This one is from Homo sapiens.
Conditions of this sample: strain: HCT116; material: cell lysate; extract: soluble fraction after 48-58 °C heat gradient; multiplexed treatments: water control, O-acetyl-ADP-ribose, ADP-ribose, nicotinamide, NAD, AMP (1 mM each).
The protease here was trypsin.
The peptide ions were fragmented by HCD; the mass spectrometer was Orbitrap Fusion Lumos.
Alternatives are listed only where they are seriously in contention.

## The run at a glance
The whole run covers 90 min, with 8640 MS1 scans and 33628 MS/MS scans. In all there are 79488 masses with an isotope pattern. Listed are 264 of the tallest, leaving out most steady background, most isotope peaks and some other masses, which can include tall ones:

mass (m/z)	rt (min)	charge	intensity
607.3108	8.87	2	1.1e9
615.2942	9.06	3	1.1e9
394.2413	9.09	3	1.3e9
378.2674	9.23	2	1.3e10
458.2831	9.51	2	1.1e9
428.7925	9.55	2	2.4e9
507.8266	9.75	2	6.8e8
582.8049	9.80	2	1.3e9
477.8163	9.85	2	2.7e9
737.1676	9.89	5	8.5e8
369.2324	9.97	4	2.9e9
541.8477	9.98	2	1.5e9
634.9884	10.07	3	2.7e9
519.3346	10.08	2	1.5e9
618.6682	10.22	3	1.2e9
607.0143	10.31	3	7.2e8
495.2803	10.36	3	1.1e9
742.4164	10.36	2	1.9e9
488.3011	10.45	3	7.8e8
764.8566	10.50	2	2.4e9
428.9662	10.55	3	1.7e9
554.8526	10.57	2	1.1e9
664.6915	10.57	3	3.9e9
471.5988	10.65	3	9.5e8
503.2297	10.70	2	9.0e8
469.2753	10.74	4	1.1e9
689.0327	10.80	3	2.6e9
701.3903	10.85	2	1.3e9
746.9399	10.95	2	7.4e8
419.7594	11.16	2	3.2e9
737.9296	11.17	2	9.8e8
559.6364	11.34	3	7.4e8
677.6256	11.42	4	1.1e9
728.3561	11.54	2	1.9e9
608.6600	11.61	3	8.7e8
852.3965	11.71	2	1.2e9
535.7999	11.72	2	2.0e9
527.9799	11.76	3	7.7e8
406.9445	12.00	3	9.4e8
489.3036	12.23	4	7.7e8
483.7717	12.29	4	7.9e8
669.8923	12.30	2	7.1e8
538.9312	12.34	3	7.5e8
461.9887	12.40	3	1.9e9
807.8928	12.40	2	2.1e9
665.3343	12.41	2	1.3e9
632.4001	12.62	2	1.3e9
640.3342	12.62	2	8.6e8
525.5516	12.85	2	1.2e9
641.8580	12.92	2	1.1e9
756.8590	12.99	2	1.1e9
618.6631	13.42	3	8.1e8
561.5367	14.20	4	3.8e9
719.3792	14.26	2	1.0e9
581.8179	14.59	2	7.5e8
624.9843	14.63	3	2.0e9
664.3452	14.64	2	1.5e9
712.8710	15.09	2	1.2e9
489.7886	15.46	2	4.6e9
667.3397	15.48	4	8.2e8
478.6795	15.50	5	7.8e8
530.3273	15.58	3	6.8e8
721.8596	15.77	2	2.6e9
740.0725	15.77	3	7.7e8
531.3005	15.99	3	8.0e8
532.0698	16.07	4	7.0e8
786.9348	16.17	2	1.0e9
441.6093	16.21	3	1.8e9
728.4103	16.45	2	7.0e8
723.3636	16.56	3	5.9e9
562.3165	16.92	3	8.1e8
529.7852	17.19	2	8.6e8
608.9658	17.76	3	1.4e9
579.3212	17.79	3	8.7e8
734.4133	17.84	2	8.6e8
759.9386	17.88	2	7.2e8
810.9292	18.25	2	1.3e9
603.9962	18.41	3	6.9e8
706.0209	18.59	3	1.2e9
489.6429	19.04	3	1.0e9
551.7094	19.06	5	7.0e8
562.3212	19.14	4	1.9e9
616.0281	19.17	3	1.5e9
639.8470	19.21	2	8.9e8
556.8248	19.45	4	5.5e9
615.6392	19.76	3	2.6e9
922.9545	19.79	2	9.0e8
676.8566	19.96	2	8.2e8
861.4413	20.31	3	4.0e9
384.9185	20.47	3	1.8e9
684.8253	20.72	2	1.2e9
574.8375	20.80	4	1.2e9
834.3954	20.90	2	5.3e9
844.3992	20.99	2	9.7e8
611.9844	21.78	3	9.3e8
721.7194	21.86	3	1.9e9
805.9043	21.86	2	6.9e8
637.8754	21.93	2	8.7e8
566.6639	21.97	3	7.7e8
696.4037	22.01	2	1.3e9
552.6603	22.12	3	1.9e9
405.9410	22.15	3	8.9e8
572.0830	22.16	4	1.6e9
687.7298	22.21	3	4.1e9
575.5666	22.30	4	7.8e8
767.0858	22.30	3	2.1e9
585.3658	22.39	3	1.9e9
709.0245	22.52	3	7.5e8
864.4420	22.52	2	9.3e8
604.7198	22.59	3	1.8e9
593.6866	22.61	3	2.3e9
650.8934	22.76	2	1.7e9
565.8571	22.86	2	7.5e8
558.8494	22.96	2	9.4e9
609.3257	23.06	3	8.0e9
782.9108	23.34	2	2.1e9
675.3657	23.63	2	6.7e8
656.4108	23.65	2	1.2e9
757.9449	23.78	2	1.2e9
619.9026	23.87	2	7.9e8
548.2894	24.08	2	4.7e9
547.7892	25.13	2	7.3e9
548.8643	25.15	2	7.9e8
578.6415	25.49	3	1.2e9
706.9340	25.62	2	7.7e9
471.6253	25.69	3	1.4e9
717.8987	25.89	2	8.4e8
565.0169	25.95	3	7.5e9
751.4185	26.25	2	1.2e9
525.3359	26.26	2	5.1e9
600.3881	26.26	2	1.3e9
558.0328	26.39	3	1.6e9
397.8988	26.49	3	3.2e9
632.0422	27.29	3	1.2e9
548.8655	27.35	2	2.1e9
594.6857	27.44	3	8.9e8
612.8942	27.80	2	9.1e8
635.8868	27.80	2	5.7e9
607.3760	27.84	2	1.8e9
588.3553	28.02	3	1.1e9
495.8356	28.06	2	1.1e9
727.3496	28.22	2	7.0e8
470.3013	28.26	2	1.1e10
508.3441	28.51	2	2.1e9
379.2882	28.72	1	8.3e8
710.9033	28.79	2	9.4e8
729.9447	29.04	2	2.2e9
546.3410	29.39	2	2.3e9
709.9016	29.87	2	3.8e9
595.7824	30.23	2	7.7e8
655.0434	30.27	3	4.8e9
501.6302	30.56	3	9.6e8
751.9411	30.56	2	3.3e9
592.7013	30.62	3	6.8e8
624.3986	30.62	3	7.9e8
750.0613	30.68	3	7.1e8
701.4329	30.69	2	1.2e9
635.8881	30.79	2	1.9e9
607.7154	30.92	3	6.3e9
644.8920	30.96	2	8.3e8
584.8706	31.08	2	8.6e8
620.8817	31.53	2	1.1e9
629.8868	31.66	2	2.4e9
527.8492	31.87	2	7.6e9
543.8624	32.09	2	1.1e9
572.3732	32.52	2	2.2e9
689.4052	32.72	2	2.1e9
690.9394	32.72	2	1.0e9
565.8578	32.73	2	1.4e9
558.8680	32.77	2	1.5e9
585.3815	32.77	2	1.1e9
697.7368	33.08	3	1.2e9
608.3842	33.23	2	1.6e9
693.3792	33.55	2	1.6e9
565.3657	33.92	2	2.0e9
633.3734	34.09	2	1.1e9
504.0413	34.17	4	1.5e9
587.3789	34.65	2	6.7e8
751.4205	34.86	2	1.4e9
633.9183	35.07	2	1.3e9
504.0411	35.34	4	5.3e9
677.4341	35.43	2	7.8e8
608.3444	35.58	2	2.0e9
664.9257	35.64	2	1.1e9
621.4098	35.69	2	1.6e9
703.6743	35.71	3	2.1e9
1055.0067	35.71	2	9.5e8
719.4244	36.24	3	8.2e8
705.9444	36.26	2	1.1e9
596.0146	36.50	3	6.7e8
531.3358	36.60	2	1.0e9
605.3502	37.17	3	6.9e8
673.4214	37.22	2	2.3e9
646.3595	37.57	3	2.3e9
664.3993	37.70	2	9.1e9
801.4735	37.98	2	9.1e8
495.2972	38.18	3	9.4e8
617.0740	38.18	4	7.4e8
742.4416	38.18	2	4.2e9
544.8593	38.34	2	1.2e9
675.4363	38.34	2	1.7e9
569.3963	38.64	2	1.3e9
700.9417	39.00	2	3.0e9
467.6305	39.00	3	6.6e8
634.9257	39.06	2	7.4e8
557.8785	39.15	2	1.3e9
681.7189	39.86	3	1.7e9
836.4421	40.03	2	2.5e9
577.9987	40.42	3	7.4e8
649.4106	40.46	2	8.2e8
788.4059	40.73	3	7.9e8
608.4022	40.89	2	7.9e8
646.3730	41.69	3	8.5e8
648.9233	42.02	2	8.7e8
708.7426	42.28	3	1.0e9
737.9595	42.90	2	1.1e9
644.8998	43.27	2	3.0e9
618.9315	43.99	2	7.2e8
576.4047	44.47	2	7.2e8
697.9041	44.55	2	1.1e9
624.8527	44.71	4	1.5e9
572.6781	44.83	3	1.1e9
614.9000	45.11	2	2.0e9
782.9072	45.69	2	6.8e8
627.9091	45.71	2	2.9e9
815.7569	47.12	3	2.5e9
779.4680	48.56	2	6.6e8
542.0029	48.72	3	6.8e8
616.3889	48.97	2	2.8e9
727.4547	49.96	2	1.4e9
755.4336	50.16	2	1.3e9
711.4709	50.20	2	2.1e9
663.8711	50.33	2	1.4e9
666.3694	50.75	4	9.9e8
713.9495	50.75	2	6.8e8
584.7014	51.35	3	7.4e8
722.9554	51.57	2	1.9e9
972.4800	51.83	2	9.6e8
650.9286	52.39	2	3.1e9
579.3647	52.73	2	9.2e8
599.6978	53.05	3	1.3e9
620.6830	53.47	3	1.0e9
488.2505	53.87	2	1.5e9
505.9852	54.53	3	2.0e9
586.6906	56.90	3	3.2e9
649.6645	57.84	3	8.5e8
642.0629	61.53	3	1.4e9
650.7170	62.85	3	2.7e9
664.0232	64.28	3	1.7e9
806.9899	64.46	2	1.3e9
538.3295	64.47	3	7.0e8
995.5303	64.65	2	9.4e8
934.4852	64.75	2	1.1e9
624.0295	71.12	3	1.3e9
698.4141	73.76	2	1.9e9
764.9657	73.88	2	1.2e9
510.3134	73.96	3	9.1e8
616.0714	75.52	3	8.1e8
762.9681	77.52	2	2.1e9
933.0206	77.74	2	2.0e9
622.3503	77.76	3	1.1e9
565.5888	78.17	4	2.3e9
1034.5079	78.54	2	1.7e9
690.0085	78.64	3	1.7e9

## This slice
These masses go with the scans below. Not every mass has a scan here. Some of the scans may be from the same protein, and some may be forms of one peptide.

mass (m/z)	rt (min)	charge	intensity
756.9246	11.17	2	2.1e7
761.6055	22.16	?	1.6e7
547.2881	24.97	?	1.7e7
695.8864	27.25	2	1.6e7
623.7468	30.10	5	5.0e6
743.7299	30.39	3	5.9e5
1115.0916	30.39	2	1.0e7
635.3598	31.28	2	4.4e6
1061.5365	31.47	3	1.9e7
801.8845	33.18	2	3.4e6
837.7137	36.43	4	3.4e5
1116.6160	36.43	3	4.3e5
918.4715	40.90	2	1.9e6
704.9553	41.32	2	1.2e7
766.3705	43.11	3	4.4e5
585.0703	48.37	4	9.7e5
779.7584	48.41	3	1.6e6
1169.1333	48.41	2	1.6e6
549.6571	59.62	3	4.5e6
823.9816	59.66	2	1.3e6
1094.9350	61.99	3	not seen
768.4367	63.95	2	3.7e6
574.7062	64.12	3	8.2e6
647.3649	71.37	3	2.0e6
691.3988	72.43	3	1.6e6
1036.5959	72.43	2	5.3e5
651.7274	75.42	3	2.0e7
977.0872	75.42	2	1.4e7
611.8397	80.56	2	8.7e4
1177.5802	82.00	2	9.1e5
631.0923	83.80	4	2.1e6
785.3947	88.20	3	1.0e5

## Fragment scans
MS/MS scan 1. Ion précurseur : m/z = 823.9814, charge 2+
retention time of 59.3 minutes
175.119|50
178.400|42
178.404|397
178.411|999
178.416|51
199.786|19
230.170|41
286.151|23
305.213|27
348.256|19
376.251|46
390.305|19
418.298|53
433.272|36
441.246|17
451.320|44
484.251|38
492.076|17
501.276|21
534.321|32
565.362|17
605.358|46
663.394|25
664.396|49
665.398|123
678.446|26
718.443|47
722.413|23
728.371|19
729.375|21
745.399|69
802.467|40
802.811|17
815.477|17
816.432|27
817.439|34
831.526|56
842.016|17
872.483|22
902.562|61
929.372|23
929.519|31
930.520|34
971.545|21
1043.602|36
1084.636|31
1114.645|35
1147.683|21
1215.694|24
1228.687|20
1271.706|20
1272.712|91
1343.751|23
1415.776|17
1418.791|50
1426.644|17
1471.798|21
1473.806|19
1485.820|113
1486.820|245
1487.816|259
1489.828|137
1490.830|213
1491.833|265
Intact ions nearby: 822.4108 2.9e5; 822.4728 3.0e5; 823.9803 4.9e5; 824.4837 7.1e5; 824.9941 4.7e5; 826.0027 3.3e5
Peaks accounted for: {"745.399": "y6", "902.562": "b7", "831.526": "b6", "175.119": "y1", "718.443": "b5", "605.358": "b4", "376.251": "b1", "484.251": "y4-NH3", "433.272": "b2", "930.520": "y8+i", "534.321": "b3", "929.519": "y8", "305.213": "intact tag", "816.432": "y7", "286.151": "y2-NH3", "501.276": "y4", "1271.706": "y12", "348.256": "a1", "728.371": "y6-NH3"}
Likeliest peptide: (+304.21)-AGTALLAPFPTQR, probable, 90%
Source protein: Host cell factor 1 (HCFC1, P51610)

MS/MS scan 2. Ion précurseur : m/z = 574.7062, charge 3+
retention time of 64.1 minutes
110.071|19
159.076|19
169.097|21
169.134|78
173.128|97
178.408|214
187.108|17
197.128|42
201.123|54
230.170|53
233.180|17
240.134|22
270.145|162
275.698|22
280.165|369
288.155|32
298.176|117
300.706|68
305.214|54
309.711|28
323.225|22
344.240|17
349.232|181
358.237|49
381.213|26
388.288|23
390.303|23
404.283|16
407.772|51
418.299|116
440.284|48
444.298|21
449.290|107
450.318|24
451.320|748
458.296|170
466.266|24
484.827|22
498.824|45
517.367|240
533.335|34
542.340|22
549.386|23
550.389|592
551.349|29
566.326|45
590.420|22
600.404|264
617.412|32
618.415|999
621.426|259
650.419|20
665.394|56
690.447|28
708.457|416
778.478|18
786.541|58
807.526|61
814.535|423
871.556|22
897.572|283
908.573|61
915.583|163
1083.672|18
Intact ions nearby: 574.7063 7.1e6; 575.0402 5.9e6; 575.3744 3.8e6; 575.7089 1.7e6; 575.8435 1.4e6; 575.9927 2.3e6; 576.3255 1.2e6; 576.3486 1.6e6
Peaks accounted for: {"618.415": "b3", "451.320": "y1", "550.389": "y2", "814.535": "b5", "708.457": "y4", "280.165": "VTP-H2O internal", "897.572": "b6-H2O", "600.404": "b3-H2O", "621.426": "y3", "517.367": "b2", "915.583": "b6", "270.145": "TVS-H2O internal", "298.176": "VTP internal", "418.299": "b1", "173.128": "VT-CO internal", "169.134": "PV-CO internal", "908.573": "y6", "807.526": "y5", "786.541": "a5", "305.214": "intact tag", "201.123": "VT internal", "197.128": "PV internal", "288.155": "TVS internal", "690.447": "y4-H2O", "390.303": "a1", "275.698": "y2(2+)", "590.420": "a3", "169.097": "VS-H2O internal", "159.076": "SA internal", "1083.672": "b8-H2O", "187.108": "VS internal"}
Likeliest peptide: (+304.21)-LVTPVTVSAVK(+304.21), secure, 99%
Source protein: Host cell factor 1 (HCFC1, P51610)

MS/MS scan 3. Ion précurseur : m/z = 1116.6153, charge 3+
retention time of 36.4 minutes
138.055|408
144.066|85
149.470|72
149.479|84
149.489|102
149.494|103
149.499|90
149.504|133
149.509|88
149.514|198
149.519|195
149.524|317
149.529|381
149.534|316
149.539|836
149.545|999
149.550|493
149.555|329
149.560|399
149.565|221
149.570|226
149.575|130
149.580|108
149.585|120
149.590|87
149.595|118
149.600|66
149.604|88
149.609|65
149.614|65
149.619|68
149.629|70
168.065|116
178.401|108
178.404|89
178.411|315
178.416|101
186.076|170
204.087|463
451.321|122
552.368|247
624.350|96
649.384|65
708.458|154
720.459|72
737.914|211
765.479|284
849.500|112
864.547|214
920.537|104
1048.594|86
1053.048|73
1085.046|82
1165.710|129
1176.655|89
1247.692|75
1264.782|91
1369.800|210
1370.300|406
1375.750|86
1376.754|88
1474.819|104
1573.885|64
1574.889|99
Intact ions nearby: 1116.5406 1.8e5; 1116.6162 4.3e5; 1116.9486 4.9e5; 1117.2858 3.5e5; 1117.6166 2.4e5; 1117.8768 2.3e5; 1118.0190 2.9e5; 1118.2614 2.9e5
Peaks accounted for: {"204.087": "oxonium HexNAc", "138.055": "oxonium HexNAc fragment", "1370.300": "Y0(2+)+i", "765.479": "y5", "552.368": "y2", "864.547": "y6", "1369.800": "Y0(2+)", "186.076": "oxonium HexNAc-H2O", "708.458": "y4", "1165.710": "y9", "451.321": "y1", "168.065": "oxonium HexNAc-2H2O", "849.500": "b6", "920.537": "b7", "1474.819": "b12", "1574.889": "b13+i", "1264.782": "y10", "1176.655": "b9", "1376.754": "b11+i", "1048.594": "b8", "1375.750": "b11", "144.066": "oxonium HexNAc fragment", "1247.692": "b10", "649.384": "b4", "1573.885": "b13"}
Likeliest peptide: (+304.21)-SGTVTVAQQAQVVTTVVGGVTK(+304.21) plus O-linked sugar of composition HexNAc3 (+609.238 Da), site not determined, probable, 90%
Source protein: Host cell factor 1 (HCFC1, P51610)

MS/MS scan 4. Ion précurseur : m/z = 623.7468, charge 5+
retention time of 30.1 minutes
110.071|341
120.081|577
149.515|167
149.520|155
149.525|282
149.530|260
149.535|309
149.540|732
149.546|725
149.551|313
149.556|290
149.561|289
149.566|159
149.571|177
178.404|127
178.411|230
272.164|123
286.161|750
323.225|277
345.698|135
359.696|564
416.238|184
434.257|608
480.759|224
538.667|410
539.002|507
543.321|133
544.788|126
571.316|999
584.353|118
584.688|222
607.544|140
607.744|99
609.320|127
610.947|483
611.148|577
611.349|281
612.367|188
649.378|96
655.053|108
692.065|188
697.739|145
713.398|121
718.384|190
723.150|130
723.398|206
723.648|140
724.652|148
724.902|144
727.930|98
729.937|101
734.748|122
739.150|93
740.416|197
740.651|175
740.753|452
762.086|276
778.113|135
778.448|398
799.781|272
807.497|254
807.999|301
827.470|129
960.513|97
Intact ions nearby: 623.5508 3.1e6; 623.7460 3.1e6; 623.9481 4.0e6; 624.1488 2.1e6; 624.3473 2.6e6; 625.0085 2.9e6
Peaks accounted for: none made
Likeliest peptide: unassigned

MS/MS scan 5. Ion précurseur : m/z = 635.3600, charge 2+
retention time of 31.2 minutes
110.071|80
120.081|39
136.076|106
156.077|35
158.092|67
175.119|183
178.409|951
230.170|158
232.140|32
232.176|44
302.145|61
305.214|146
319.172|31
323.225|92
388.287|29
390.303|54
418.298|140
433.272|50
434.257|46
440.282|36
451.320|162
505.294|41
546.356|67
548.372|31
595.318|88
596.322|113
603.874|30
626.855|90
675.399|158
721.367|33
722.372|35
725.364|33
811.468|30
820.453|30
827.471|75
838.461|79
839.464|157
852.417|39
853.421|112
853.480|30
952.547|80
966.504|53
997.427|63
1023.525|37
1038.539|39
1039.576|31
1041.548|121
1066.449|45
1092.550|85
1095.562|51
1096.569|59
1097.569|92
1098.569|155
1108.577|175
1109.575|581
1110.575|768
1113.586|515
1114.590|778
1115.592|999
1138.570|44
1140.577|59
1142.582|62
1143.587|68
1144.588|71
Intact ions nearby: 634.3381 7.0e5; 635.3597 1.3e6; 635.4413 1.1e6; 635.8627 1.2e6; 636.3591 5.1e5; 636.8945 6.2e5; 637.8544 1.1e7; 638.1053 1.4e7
Peaks accounted for: {"175.119": "y1", "675.399": "b3", "305.214": "intact tag", "418.298": "b1", "136.076": "imm. Y", "595.318": "y5", "838.461": "b4", "158.092": "y1-NH3", "546.356": "b2", "302.145": "y3-NH3", "390.303": "a1", "852.417": "y7", "232.140": "y2", "319.172": "y3", "820.453": "b4-H2O"}
Likeliest peptide: (+304.21)-LQEYLSGR, probable, 90%
Source protein: Rho GTPase-activating protein 4 (ARHGAP4, P98171)

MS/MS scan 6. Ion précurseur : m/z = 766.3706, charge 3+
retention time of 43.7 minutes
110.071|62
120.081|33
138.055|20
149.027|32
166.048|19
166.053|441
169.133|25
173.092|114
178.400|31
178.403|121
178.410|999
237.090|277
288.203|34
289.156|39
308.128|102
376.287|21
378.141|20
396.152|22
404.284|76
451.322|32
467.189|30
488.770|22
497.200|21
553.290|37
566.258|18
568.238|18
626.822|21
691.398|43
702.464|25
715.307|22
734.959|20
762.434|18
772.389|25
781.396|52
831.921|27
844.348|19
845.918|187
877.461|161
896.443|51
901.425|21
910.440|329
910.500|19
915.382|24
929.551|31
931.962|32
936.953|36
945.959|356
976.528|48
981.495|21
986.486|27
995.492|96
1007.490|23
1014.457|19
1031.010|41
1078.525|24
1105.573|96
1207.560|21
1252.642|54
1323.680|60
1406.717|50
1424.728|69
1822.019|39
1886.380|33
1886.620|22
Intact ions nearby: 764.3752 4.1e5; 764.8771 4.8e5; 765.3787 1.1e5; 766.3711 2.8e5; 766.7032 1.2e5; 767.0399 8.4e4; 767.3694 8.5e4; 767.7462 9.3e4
Peaks accounted for: {"166.053": "y1", "945.959": "b15(2+)", "910.440": "b14(2+)", "237.090": "y2", "845.918": "b13(2+)", "877.461": "b6", "173.092": "y2-CH4SO", "308.128": "y3", "995.492": "b16(2+)", "1105.573": "b8", "404.284": "b1", "1424.728": "b11", "110.071": "imm. H", "1323.680": "b10", "1252.642": "b9", "781.396": "b12(2+)", "1406.717": "b11-H2O", "976.528": "b7", "691.398": "b4", "1031.010": "b17(2+)", "936.953": "b15-H2O(2+)", "120.081": "imm. F", "467.189": "HEEA internal", "986.486": "b16-H2O(2+)", "772.389": "b12-H2O(2+)", "396.152": "HEE internal", "376.287": "a1", "497.200": "THEE internal", "378.141": "HEE-H2O internal", "762.434": "b5"}
Likeliest peptide: (+304.21)-VTGEADVEFATHEEAVAAM(+15.99), secure, 99%
Source protein: Heterogeneous nuclear ribonucleoprotein F (HNRNPF, P52597)

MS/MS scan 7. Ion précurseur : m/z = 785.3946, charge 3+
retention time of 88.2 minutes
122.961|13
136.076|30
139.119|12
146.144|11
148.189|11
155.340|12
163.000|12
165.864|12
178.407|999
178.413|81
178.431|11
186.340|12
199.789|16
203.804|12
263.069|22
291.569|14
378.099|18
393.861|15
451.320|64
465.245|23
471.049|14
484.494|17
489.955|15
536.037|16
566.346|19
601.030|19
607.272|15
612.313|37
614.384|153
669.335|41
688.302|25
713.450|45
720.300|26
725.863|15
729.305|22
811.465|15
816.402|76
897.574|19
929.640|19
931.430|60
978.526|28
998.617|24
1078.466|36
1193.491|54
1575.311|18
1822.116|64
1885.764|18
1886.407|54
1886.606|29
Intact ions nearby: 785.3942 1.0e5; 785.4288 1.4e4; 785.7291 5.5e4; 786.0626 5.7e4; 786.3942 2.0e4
Peaks accounted for: {"614.384": "y2", "816.402": "b4", "451.320": "y1", "931.430": "b5", "1193.491": "b7", "713.450": "y3", "669.335": "b3", "612.313": "b2", "1078.466": "b6", "136.076": "imm. Y", "998.617": "y6", "465.245": "b1", "897.574": "y5", "378.099": "DM(+15.99)D internal"}
Likeliest peptide: (+304.21)-C(+57.02)FGFDM(+15.99)DYTLAVYK(+304.21), secure, 99%
Source protein: Cytosolic purine 5'-nucleotidase (NT5C2, P49902)

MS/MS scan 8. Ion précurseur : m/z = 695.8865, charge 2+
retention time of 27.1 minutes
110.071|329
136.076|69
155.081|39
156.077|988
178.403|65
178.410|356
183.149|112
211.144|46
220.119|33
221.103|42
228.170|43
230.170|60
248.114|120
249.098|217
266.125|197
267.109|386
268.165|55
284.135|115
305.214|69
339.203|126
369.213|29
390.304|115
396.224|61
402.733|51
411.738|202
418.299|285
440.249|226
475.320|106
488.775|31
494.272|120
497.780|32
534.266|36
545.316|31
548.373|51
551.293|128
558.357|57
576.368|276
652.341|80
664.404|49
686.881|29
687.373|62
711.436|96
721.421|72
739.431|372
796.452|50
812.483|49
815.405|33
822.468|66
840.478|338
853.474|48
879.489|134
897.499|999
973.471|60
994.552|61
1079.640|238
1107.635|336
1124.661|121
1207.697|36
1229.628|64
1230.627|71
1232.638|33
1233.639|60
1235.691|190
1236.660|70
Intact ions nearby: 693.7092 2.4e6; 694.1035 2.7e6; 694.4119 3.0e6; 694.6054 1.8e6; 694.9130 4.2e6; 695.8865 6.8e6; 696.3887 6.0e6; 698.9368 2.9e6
Peaks accounted for: {"897.499": "b6", "156.077": "y1", "267.109": "y2-NH3", "739.431": "b4", "840.478": "b5", "1107.635": "b8", "110.071": "imm. H", "418.299": "b1", "576.368": "b3", "1079.640": "a8", "266.125": "y2-H2O", "1235.691": "b9", "879.489": "b6-H2O", "551.293": "y5", "339.203": "PLQ internal", "494.272": "y4", "284.135": "y2", "390.304": "a1", "183.149": "PL-CO internal", "475.320": "b2", "711.436": "a4", "652.341": "y6", "721.421": "b4-H2O", "305.214": "intact tag", "136.076": "imm. Y", "822.468": "b5-H2O", "687.373": "prec-NH3(2+)", "994.552": "b7", "396.224": "GPLQ internal", "973.471": "y9", "558.357": "b3-H2O", "268.165": "GPL internal", "548.373": "a3", "812.483": "a5", "211.144": "PL internal", "155.081": "GP internal", "1207.697": "a9", "534.266": "y5-NH3", "815.405": "y7", "686.881": "prec-H2O(2+)", "369.213": "TGPL internal"}
Likeliest peptide: (+304.21)-IGTYTGPLQH, secure, 99%
Source protein: Cytosolic purine 5'-nucleotidase (NT5C2, P49902)

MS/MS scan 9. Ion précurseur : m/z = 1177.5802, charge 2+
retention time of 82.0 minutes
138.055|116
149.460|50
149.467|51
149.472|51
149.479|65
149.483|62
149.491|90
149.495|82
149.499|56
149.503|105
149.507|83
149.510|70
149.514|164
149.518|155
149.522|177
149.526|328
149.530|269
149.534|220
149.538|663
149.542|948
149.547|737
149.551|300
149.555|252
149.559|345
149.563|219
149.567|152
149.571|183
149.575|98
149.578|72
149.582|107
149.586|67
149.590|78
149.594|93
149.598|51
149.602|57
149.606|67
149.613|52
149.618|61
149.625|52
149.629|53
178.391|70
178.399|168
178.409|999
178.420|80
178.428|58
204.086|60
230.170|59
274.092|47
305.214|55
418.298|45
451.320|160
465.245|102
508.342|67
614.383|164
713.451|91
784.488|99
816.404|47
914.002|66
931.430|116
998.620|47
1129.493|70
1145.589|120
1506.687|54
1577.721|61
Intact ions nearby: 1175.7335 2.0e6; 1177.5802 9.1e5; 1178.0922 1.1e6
Same neutral mass as scan 7, in a different charge state, but 6 min earlier. Recurring here: that scan's b1, b4, b5, y1, y2, y3 and y6.
Peaks accounted for: {"614.383": "y2", "451.320": "y1", "1145.589": "prec-CH4SO(2+)", "931.430": "b5", "465.245": "b1", "784.488": "y4", "713.451": "y3", "1129.493": "b7-CH4SO", "1577.721": "b11-CH4SO", "305.214": "intact tag", "1506.687": "b10-CH4SO", "998.620": "y6", "816.404": "b4"}
Likeliest peptide: (+304.21)-C(+57.02)FGFDM(+15.99)DYTLAVYK(+304.21), probable, 85%
Source protein: Cytosolic purine 5'-nucleotidase (NT5C2, P49902)

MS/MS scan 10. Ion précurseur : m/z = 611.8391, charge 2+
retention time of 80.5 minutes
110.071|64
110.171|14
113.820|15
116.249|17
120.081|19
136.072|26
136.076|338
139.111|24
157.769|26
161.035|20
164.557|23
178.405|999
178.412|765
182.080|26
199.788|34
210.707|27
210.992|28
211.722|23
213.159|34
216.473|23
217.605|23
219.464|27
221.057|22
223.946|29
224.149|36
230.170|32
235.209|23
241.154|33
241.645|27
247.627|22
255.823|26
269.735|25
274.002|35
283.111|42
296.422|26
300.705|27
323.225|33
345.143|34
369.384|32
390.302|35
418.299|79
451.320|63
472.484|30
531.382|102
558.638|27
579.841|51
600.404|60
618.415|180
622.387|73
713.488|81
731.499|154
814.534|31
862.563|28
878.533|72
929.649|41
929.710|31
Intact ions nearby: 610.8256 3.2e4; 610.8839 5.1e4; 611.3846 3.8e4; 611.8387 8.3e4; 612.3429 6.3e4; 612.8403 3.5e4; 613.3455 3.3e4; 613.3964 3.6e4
Peaks accounted for: {"136.076": "imm. Y", "618.415": "b3", "731.499": "b4", "531.382": "b2", "713.488": "b4-H2O", "418.299": "b1", "878.533": "b5", "600.404": "b3-H2O", "579.841": "prec-CH4SO(2+)", "390.302": "a1", "345.143": "y2", "814.534": "b5-CH4SO", "182.080": "y1"}
Likeliest peptide: (+304.21)-ILSIM(+15.99)YY, secure, 99%
Source protein: tRNA (adenine(58)-N(1))-methyltransferase non-catalytic subunit TRM6 (TRMT6, Q9UJA5)

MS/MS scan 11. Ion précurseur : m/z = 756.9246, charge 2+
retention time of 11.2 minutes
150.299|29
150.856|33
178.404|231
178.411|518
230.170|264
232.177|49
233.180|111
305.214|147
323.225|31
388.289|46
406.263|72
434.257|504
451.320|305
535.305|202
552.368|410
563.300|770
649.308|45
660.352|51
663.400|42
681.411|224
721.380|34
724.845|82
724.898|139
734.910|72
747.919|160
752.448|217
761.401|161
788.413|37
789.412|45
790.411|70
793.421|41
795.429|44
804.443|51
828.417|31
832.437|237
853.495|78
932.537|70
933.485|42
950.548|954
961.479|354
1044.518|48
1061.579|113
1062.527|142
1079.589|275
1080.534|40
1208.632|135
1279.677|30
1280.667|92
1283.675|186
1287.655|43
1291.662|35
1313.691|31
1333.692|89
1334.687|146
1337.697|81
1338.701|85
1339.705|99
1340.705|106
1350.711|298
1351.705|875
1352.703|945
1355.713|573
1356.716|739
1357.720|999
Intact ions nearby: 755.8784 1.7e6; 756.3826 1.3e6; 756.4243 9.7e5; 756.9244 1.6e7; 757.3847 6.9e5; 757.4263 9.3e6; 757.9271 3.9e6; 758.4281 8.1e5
Peaks accounted for: {"950.548": "y6", "563.300": "b2", "434.257": "b1", "552.368": "y2", "961.479": "b6", "451.320": "y1", "1079.589": "y7", "832.437": "b5", "681.411": "y3", "752.448": "y4", "535.305": "a2", "761.401": "b4", "747.919": "prec-H2O(2+)", "305.214": "intact tag", "1062.527": "b7", "1061.579": "y7-H2O", "853.495": "y5", "406.263": "a1", "932.537": "y6-H2O", "660.352": "b3", "804.443": "a5", "1044.518": "b7-H2O", "663.400": "y3-H2O", "933.485": "a6"}
Likeliest peptide: (+304.21)-EEPTAETK(+304.21), secure, 99%
Source protein: tRNA (adenine(58)-N(1))-methyltransferase non-catalytic subunit TRM6 (TRMT6, Q9UJA5)

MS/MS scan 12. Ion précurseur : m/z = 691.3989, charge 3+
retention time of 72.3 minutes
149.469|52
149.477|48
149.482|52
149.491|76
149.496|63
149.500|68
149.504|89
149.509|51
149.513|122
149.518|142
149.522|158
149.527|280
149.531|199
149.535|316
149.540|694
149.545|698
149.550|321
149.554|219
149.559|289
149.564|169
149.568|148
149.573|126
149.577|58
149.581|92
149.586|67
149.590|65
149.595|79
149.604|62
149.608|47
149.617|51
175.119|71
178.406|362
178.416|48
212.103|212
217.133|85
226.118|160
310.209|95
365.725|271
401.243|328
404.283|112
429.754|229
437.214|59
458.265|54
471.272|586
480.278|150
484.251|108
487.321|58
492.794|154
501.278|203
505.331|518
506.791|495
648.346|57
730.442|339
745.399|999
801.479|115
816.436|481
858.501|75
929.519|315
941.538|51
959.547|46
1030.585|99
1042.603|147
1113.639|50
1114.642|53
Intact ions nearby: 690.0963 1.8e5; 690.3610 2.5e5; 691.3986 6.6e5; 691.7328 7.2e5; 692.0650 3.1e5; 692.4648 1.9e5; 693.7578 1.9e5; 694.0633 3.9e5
Relative to scan 1, the neutral mass is about 425.23 Da heavier. The peaks in common include that scan's y1, y4, y6, y7 and y8. Shifted by that mass: scan 1's b1 to 801.479 (b5 here), b2 to 858.501 (b6 here), b3 to 959.547 (b7 here), b4 to 1030.585 (b8 here).
Peaks accounted for: {"745.399": "y6", "505.331": "b2", "816.436": "y7", "730.442": "b4", "929.519": "y8", "501.278": "y4", "1042.603": "y9", "801.479": "b5", "404.283": "b1", "484.251": "y4-NH3", "1030.585": "b8", "858.501": "b6", "175.119": "y1", "487.321": "b2-H2O", "648.346": "y5", "1114.642": "y10+i", "941.538": "b7-H2O", "1113.639": "y10", "959.547": "b7"}
Likeliest peptide: (+304.21)-VTPQAGTALLAPFPTQR, secure, 99%
Source protein: Host cell factor 1 (HCFC1, P51610)

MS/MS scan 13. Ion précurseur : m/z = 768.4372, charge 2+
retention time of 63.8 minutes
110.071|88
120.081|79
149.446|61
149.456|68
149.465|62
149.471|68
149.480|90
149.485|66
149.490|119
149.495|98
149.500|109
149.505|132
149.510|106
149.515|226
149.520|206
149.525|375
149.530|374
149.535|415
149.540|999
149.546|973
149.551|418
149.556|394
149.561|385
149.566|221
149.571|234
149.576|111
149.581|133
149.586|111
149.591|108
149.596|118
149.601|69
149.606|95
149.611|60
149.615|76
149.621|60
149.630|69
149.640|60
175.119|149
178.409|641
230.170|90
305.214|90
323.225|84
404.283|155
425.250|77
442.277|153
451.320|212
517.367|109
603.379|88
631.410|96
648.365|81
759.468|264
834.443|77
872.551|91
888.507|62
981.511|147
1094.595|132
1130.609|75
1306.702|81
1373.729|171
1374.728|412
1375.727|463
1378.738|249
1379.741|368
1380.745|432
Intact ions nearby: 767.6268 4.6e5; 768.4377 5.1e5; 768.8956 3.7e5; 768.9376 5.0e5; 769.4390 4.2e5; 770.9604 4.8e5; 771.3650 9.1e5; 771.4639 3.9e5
Peaks accounted for: {"442.277": "y4", "175.119": "y1", "981.511": "b5", "1094.595": "b6", "305.214": "intact tag", "648.365": "b3", "120.081": "imm. F", "834.443": "b4", "425.250": "y4-NH3", "1130.609": "y9", "888.507": "y7"}
Likeliest peptide: (+304.21)-TNQWFIPAVR, favoured, 80%
Source protein: Host cell factor 1 (HCFC1, P51610) (or a close relative), if the peptide is right

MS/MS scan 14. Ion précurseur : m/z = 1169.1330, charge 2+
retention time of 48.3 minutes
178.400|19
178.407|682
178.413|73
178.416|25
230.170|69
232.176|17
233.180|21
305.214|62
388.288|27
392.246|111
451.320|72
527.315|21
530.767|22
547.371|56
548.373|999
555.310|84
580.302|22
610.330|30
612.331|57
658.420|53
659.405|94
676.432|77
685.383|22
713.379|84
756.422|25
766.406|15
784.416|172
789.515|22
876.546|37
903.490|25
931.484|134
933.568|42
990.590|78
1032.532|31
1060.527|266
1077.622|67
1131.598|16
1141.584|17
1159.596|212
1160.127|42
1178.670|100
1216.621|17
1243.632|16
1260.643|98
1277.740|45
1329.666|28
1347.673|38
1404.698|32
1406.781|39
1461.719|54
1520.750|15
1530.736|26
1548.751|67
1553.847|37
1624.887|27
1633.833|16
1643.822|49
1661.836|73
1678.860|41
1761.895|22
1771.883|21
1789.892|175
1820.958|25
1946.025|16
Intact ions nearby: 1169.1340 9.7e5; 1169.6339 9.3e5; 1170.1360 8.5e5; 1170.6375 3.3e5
Peaks accounted for: {"548.373": "y2", "1060.527": "b7", "1159.596": "b8", "1789.892": "b15", "784.416": "b5", "931.484": "b6", "392.246": "b1", "1178.670": "y9", "1260.643": "b9", "659.405": "y3-NH3", "713.379": "b4", "555.310": "b2", "990.590": "y7", "676.432": "y3", "1661.836": "b14", "451.320": "y1", "1548.751": "b13", "1077.622": "y8", "305.214": "intact tag", "612.331": "b3", "1461.719": "b12", "658.420": "y3-H2O", "1643.822": "b14-H2O", "1277.740": "y10", "1160.127": "prec-H2O(2+)", "933.568": "y6", "1406.781": "y11", "1347.673": "b10", "876.546": "y5", "1553.847": "y12", "1404.698": "b11", "1032.532": "a7", "1329.666": "b10-H2O", "1624.887": "y13", "1530.736": "b13-H2O", "903.490": "a6", "756.422": "a5", "789.515": "y4", "685.383": "a4", "1761.895": "a15", "527.315": "a2", "1771.883": "b15-H2O", "1141.584": "b8-H2O", "1633.833": "a14", "1131.598": "a8", "1946.025": "y16", "1520.750": "a13", "766.406": "b5-H2O"}
Likeliest peptide: (+304.21)-SYGTAFEVTSGGSLQPK(+304.21), secure, 99%
Source protein: tRNA (adenine(58)-N(1))-methyltransferase non-catalytic subunit TRM6 (TRMT6, Q9UJA5)

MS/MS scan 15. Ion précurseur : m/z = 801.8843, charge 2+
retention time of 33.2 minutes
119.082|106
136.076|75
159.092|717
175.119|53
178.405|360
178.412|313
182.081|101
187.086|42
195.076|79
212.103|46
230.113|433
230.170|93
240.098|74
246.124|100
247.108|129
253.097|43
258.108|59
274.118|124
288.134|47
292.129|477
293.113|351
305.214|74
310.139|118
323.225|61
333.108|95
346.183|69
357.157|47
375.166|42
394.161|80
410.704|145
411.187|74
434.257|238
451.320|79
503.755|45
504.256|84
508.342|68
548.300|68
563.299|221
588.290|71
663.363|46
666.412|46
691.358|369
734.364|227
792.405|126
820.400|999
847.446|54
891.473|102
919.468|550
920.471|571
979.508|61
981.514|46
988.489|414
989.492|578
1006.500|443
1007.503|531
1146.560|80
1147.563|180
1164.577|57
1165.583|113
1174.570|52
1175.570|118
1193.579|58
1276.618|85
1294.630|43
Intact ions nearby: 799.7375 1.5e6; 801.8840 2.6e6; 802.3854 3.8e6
Peaks accounted for: {"820.400": "b4", "159.092": "imm. W", "920.471": "b5+i", "919.468": "b5", "1007.503": "b6+i", "292.129": "y2-H2O", "1006.500": "b6", "230.113": "TQ internal", "988.489": "b6-H2O", "691.358": "b3", "293.113": "y2-NH3", "434.257": "b1", "563.299": "b2", "792.405": "a4", "274.118": "SW internal", "310.139": "y2", "891.473": "a5", "182.081": "y1", "246.124": "SW-CO internal", "394.161": "y3-NH3", "136.076": "imm. Y", "305.214": "intact tag", "411.187": "y3", "240.098": "EQ-H2O internal", "258.108": "EQ internal", "1174.570": "b7-H2O", "288.134": "WT internal", "357.157": "SWT-H2O internal", "212.103": "TQ-H2O internal", "663.363": "a3", "375.166": "SWT internal"}
Likeliest peptide: (+304.21)-EEQEVSWTQY, secure, 99%
Source protein: Rho GTPase-activating protein 4 (ARHGAP4, P98171)

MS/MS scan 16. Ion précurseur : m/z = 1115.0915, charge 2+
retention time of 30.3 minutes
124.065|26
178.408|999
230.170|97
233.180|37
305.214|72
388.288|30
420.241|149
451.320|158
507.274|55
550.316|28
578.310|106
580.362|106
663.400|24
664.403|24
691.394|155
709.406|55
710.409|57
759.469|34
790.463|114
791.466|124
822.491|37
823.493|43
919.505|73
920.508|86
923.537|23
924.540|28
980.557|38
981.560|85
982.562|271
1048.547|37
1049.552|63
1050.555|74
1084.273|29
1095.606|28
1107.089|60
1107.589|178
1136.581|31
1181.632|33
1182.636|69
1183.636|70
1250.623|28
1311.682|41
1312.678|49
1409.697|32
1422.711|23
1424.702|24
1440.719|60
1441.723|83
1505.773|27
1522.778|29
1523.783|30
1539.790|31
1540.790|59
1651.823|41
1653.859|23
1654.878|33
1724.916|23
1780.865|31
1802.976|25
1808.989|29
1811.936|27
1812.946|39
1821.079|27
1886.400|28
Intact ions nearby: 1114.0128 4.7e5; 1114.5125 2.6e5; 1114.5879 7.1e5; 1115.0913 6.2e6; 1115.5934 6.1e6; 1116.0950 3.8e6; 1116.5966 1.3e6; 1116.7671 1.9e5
Peaks accounted for: {"451.320": "y1", "691.394": "b4", "420.241": "b1", "790.463": "b5", "578.310": "b3", "580.362": "y2", "919.505": "b6", "305.214": "intact tag", "507.274": "b2", "709.406": "y3", "980.557": "y6", "1048.547": "b7", "822.491": "y4", "1181.632": "y8", "550.316": "a3", "663.400": "a4", "923.537": "y5"}
Likeliest peptide: (+304.21)-DSALVEESNGTLEEK(+304.21), secure, 99%
Source protein: tRNA (adenine(58)-N(1))-methyltransferase non-catalytic subunit TRM6 (TRMT6, Q9UJA5)

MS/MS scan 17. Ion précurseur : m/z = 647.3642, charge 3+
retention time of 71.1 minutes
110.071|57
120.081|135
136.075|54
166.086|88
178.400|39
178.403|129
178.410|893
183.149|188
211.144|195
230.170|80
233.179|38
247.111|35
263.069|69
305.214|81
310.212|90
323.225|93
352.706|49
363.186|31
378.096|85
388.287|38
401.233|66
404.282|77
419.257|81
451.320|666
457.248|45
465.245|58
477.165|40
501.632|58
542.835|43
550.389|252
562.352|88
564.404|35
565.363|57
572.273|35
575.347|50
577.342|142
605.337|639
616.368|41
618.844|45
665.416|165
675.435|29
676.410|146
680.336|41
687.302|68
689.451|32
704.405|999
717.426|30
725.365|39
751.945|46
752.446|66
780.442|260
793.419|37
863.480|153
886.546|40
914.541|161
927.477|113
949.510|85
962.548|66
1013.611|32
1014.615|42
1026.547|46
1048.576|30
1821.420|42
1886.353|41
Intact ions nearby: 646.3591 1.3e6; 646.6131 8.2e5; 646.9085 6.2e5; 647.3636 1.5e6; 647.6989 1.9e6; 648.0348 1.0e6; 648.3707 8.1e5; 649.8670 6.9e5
Peaks accounted for: {"704.405": "b4", "451.320": "y1", "605.337": "b3", "780.442": "y4", "550.389": "y2", "211.144": "PL internal", "183.149": "PL-CO internal", "665.416": "y3", "914.541": "b6", "863.480": "y5-CH4SO", "676.410": "a4", "577.342": "a3", "927.477": "y5", "310.212": "VPL internal", "378.096": "M(+15.99)DD internal", "305.214": "intact tag", "419.257": "b2", "263.069": "M(+15.99)D internal", "687.302": "PLVM(+15.99)DD internal", "962.548": "y6-CH4SO", "1026.547": "y6", "618.844": "y8(2+)", "457.248": "PLVM(+15.99) internal", "886.546": "a6", "477.165": "VM(+15.99)DD internal", "247.111": "VM(+15.99) internal", "572.273": "PLVM(+15.99)D internal", "1013.611": "b7"}
Likeliest peptide: (+304.21)-GGWVPLVM(+15.99)DDVK(+304.21), secure, 99%
Source protein: Host cell factor 1 (HCFC1, P51610)

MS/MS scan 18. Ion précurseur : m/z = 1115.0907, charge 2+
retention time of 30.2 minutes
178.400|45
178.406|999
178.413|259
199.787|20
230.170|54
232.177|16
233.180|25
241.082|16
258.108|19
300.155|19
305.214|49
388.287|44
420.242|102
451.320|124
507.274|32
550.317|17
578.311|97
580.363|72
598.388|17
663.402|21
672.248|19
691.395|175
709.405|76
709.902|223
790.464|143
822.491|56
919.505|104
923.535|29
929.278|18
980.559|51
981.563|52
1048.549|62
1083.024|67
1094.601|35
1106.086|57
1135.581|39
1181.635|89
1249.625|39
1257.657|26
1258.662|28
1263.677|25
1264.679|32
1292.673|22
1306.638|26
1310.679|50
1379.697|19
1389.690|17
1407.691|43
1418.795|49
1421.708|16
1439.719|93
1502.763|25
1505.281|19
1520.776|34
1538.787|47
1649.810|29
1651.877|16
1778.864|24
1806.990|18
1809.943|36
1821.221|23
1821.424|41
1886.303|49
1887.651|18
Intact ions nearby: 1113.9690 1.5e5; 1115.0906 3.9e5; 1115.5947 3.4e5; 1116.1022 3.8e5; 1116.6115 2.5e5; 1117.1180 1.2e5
Same precursor as scan 16 and at about the same time. Recurring here: scan 16's b7, y1, y2, y3, y4, y5, y6 and y8.
Peaks accounted for: {"691.395": "b4", "790.464": "b5", "451.320": "y1", "919.505": "b6", "420.242": "b1", "578.311": "b3", "1439.719": "y10", "1181.635": "y8", "709.405": "y3", "580.363": "y2", "1048.549": "b7", "1106.086": "prec-H2O(2+)", "822.491": "y4", "981.563": "y6+i", "980.559": "y6", "1310.679": "y9", "305.214": "intact tag", "1538.787": "y11", "1407.691": "b11", "1135.581": "b8", "1249.625": "b9", "1809.943": "y14", "1094.601": "y7", "1520.776": "b12", "507.274": "b2", "923.535": "y5", "1649.810": "b13", "1306.638": "b10", "1502.763": "b12-H2O", "1778.864": "b14", "1292.673": "y9-H2O", "663.402": "a4", "1379.697": "a11", "1389.690": "b11-H2O", "550.317": "a3", "1651.877": "y12", "1421.708": "y10-H2O"}
Likeliest peptide: (+304.21)-DSALVEESNGTLEEK(+304.21), secure, 99%
Source protein: tRNA (adenine(58)-N(1))-methyltransferase non-catalytic subunit TRM6 (TRMT6, Q9UJA5)

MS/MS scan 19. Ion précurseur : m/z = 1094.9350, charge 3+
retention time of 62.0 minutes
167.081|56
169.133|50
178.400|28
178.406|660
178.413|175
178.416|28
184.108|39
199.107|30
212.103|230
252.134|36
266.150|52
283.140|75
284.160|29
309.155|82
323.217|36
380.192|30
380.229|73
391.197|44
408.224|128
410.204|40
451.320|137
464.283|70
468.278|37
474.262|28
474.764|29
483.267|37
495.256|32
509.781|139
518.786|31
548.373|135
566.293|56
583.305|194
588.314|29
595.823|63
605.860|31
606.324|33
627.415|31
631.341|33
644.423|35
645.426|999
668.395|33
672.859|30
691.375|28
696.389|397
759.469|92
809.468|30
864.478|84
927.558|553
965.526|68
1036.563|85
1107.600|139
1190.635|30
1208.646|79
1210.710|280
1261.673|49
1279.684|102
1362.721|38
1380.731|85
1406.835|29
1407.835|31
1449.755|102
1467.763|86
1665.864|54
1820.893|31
Peaks accounted for: {"645.426": "y3", "927.558": "y6", "696.389": "b3", "1210.710": "y9", "212.103": "PN internal", "583.305": "b2", "1107.600": "b8", "451.320": "y1", "548.373": "y2", "408.224": "PNPV internal", "1279.684": "b10", "1449.755": "b12-H2O", "759.469": "y4", "1467.763": "b12", "1036.563": "b7", "1380.731": "b11", "864.478": "b5", "309.155": "PNP internal", "1208.646": "b9", "283.140": "PAN internal", "464.283": "y6(2+)", "965.526": "b6", "566.293": "PSVPAN internal", "1665.864": "b14", "266.150": "VPS-H2O internal", "1261.673": "b10-H2O", "410.204": "PTPN internal", "184.108": "PN-CO internal", "1362.721": "b11-H2O", "468.278": "b1", "323.217": "y3(2+)", "668.395": "a3", "606.324": "PTPNPV internal", "1407.835": "y11+i", "627.415": "y3-H2O", "605.860": "y9(2+)", "1190.635": "b9-H2O", "380.192": "PANP internal", "199.107": "PT internal", "809.468": "y13(2+)", "1406.835": "y11", "284.160": "VPS internal"}
Likeliest peptide: (+304.21)-YDIPATAATATSPTPNPVPSVPANPPK(+304.21), secure, 99%
Source protein: Host cell factor 1 (HCFC1, P51610)

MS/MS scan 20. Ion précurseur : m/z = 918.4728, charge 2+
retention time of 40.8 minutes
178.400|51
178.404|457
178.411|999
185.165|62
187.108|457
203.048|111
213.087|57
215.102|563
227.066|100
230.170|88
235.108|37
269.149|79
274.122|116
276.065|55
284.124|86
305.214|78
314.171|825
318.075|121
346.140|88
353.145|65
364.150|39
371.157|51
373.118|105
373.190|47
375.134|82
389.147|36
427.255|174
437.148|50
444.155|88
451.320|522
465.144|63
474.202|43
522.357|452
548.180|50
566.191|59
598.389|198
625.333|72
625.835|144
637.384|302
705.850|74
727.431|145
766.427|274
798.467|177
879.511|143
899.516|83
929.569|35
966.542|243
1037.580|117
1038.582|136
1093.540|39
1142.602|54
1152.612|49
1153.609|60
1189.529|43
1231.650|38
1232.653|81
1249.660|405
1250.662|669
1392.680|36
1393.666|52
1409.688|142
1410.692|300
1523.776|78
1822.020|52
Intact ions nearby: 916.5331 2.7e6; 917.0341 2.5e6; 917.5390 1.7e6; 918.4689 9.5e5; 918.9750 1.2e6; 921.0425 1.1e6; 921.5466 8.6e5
Peaks accounted for: {"314.171": "b3", "215.102": "b2", "451.320": "y1", "187.108": "a2", "522.357": "y2", "1249.660": "y9", "637.384": "y3", "766.427": "y4", "966.542": "y6", "427.255": "b4", "879.511": "y5", "1409.688": "y10", "1038.582": "y7+i", "1037.580": "y7", "274.122": "IC(+57.02) internal", "373.118": "C(+57.02)PD internal", "444.155": "C(+57.02)PDA internal", "284.124": "PDA internal", "305.214": "intact tag", "625.333": "y9(2+)", "1153.609": "y8+i", "213.087": "PD internal", "371.157": "PDAS internal", "1152.612": "y8", "373.190": "VIC(+57.02) internal", "1231.650": "y9-H2O"}
Likeliest peptide: DVVIC(+57.02)PDASLEDAK(+304.21), secure, 99%
Source protein: Parkinson disease protein 7 (PARK7, Q99497)

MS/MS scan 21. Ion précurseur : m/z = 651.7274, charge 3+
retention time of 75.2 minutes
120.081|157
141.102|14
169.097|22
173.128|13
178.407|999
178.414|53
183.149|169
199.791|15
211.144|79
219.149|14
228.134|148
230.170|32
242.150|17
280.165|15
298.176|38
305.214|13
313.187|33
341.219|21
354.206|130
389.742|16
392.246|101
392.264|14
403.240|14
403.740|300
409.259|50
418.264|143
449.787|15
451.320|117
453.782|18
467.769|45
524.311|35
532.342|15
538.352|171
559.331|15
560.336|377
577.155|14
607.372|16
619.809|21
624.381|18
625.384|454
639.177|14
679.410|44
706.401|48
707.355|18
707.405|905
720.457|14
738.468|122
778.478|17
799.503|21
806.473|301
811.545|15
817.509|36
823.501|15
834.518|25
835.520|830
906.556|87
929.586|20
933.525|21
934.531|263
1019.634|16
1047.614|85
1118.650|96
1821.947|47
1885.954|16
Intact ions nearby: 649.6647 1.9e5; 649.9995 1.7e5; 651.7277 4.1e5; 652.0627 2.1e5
Peaks accounted for: {"707.405": "b4", "835.520": "y5", "625.384": "y3", "560.336": "b3", "806.473": "b5", "934.531": "b6", "538.352": "y2", "183.149": "PL-CO internal", "120.081": "imm. F", "228.134": "VQ internal", "418.264": "y5(2+)", "738.468": "y4", "451.320": "y1", "392.246": "b1", "1118.650": "b8", "906.556": "y6", "1047.614": "b7", "211.144": "PL internal", "409.259": "y5-H2O(2+)", "679.410": "a4", "298.176": "PLS internal", "817.509": "y5-H2O", "313.187": "QLA internal", "169.097": "PA internal", "341.219": "VQL internal", "453.782": "y6(2+)", "242.150": "QL internal", "778.478": "a5", "607.372": "y3-H2O", "1019.634": "y7", "532.342": "a3", "280.165": "PLS-H2O internal", "141.102": "PA-CO internal", "720.457": "y4-H2O", "305.214": "intact tag"}
Likeliest peptide: (+304.21)-SPAFVQLAPLSSK(+304.21), secure, 99%
Source protein: Host cell factor 1 (HCFC1, P51610)

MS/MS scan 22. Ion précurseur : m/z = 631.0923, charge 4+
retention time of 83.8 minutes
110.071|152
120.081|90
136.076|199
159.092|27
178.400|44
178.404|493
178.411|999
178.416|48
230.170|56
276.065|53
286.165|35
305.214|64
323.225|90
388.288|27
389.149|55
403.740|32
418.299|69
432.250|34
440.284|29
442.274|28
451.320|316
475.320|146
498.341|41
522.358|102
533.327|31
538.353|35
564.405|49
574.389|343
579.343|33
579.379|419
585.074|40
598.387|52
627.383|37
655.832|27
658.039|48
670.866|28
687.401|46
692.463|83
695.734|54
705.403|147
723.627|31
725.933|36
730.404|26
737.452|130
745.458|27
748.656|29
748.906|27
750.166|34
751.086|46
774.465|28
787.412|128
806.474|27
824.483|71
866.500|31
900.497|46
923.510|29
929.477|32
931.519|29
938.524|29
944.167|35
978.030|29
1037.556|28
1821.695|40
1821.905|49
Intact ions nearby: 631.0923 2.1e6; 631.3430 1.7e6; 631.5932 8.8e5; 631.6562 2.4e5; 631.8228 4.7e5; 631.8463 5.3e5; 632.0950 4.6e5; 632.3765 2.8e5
Peaks accounted for: {"579.379": "y3", "574.389": "b3", "451.320": "y1", "136.076": "imm. Y", "475.320": "b2", "737.452": "b4", "522.358": "y2", "692.463": "y4", "824.483": "b5", "305.214": "intact tag", "389.149": "IC(+57.02)D internal", "938.524": "b7", "748.906": "y11(2+)", "806.474": "b5-H2O"}
Likeliest peptide: (+304.21)-GIVYSGGSSDTIC(+57.02)DLLGAK(+304.21), secure, 98%
Source protein: Cytosolic purine 5'-nucleotidase (NT5C2, P49902)

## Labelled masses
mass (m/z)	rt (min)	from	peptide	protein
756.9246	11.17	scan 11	(+304.21)-EEPTAETK(+304.21)	TRMT6
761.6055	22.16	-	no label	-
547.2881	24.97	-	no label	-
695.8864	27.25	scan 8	(+304.21)-IGTYTGPLQH	NT5C2
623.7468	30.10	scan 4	no label	-
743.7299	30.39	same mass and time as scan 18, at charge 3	(+304.21)-DSALVEESNGTLEEK(+304.21)	TRMT6
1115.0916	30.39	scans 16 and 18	(+304.21)-DSALVEESNGTLEEK(+304.21)	TRMT6
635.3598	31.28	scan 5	(+304.21)-LQEYLSGR	ARHGAP4
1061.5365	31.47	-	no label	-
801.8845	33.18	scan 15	(+304.21)-EEQEVSWTQY	ARHGAP4
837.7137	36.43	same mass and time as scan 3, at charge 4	(+304.21)-SGTVTVAQQAQVVTTVVGGVTK(+304.21) with O-linked sugar of composition HexNAc3 (+609.238 Da) (unlocalised)	HCFC1
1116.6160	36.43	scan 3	(+304.21)-SGTVTVAQQAQVVTTVVGGVTK(+304.21) + O-linked sugar of composition HexNAc3 (+609.238 Da) (site open)	HCFC1
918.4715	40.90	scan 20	DVVIC(+57.02)PDASLEDAK(+304.21)	PARK7
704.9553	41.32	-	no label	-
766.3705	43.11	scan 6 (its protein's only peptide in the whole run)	(+304.21)-VTGEADVEFATHEEAVAAM(+15.99)	HNRNPF (rests on one peptide)
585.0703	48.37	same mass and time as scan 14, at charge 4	(+304.21)-SYGTAFEVTSGGSLQPK(+304.21)	TRMT6
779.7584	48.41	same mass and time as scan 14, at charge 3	(+304.21)-SYGTAFEVTSGGSLQPK(+304.21)	TRMT6
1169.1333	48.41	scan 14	(+304.21)-SYGTAFEVTSGGSLQPK(+304.21)	TRMT6
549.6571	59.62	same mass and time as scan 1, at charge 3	(+304.21)-AGTALLAPFPTQR	HCFC1
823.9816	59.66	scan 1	(+304.21)-AGTALLAPFPTQR	HCFC1
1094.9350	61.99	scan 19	(+304.21)-YDIPATAATATSPTPNPVPSVPANPPK(+304.21)	HCFC1
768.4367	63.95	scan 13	(+304.21)-TNQWFIPAVR (uncertain)	HCFC1 (or a close relative), if the peptide is right
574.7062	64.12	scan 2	(+304.21)-LVTPVTVSAVK(+304.21)	HCFC1
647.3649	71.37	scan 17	(+304.21)-GGWVPLVM(+15.99)DDVK(+304.21)	HCFC1
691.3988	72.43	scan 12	(+304.21)-VTPQAGTALLAPFPTQR	HCFC1
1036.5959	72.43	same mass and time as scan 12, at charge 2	(+304.21)-VTPQAGTALLAPFPTQR	HCFC1
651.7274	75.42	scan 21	(+304.21)-SPAFVQLAPLSSK(+304.21)	HCFC1
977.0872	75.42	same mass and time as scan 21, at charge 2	(+304.21)-SPAFVQLAPLSSK(+304.21)	HCFC1
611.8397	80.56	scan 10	(+304.21)-ILSIM(+15.99)YY	TRMT6
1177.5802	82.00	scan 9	(+304.21)-C(+57.02)FGFDM(+15.99)DYTLAVYK(+304.21)	NT5C2
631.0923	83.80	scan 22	(+304.21)-GIVYSGGSSDTIC(+57.02)DLLGAK(+304.21)	NT5C2
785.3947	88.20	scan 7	(+304.21)-C(+57.02)FGFDM(+15.99)DYTLAVYK(+304.21)	NT5C2

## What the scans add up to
- Scans 1, 2, 3, 12, 17, 19 and 21: 7 peptides of Host cell factor 1 (HCFC1, P51610). These scans cover residues 271-282, 400-426, 638-659, 856-866, 1205-1217 and 1399-1415 of its 2035 residues. Scan 13 may belong here too.
- Scans 5 and 15: 2 peptides of Rho GTPase-activating protein 4 (ARHGAP4, P98171). These scans cover residues 444-451 and 474-483 of its 946 residues.
- Scans 7, 8, 9 and 22: 3 peptides of Cytosolic purine 5'-nucleotidase (NT5C2, P49902). These scans cover residues 48-61 and 314-342 of its 561 residues.
- Scans 10, 11, 14, 16 and 18: 4 peptides of tRNA (adenine(58)-N(1))-methyltransferase non-catalytic subunit TRM6 (TRMT6, Q9UJA5). These scans cover residues 61-77, 81-88, 167-173 and 281-295 of its 497 residues.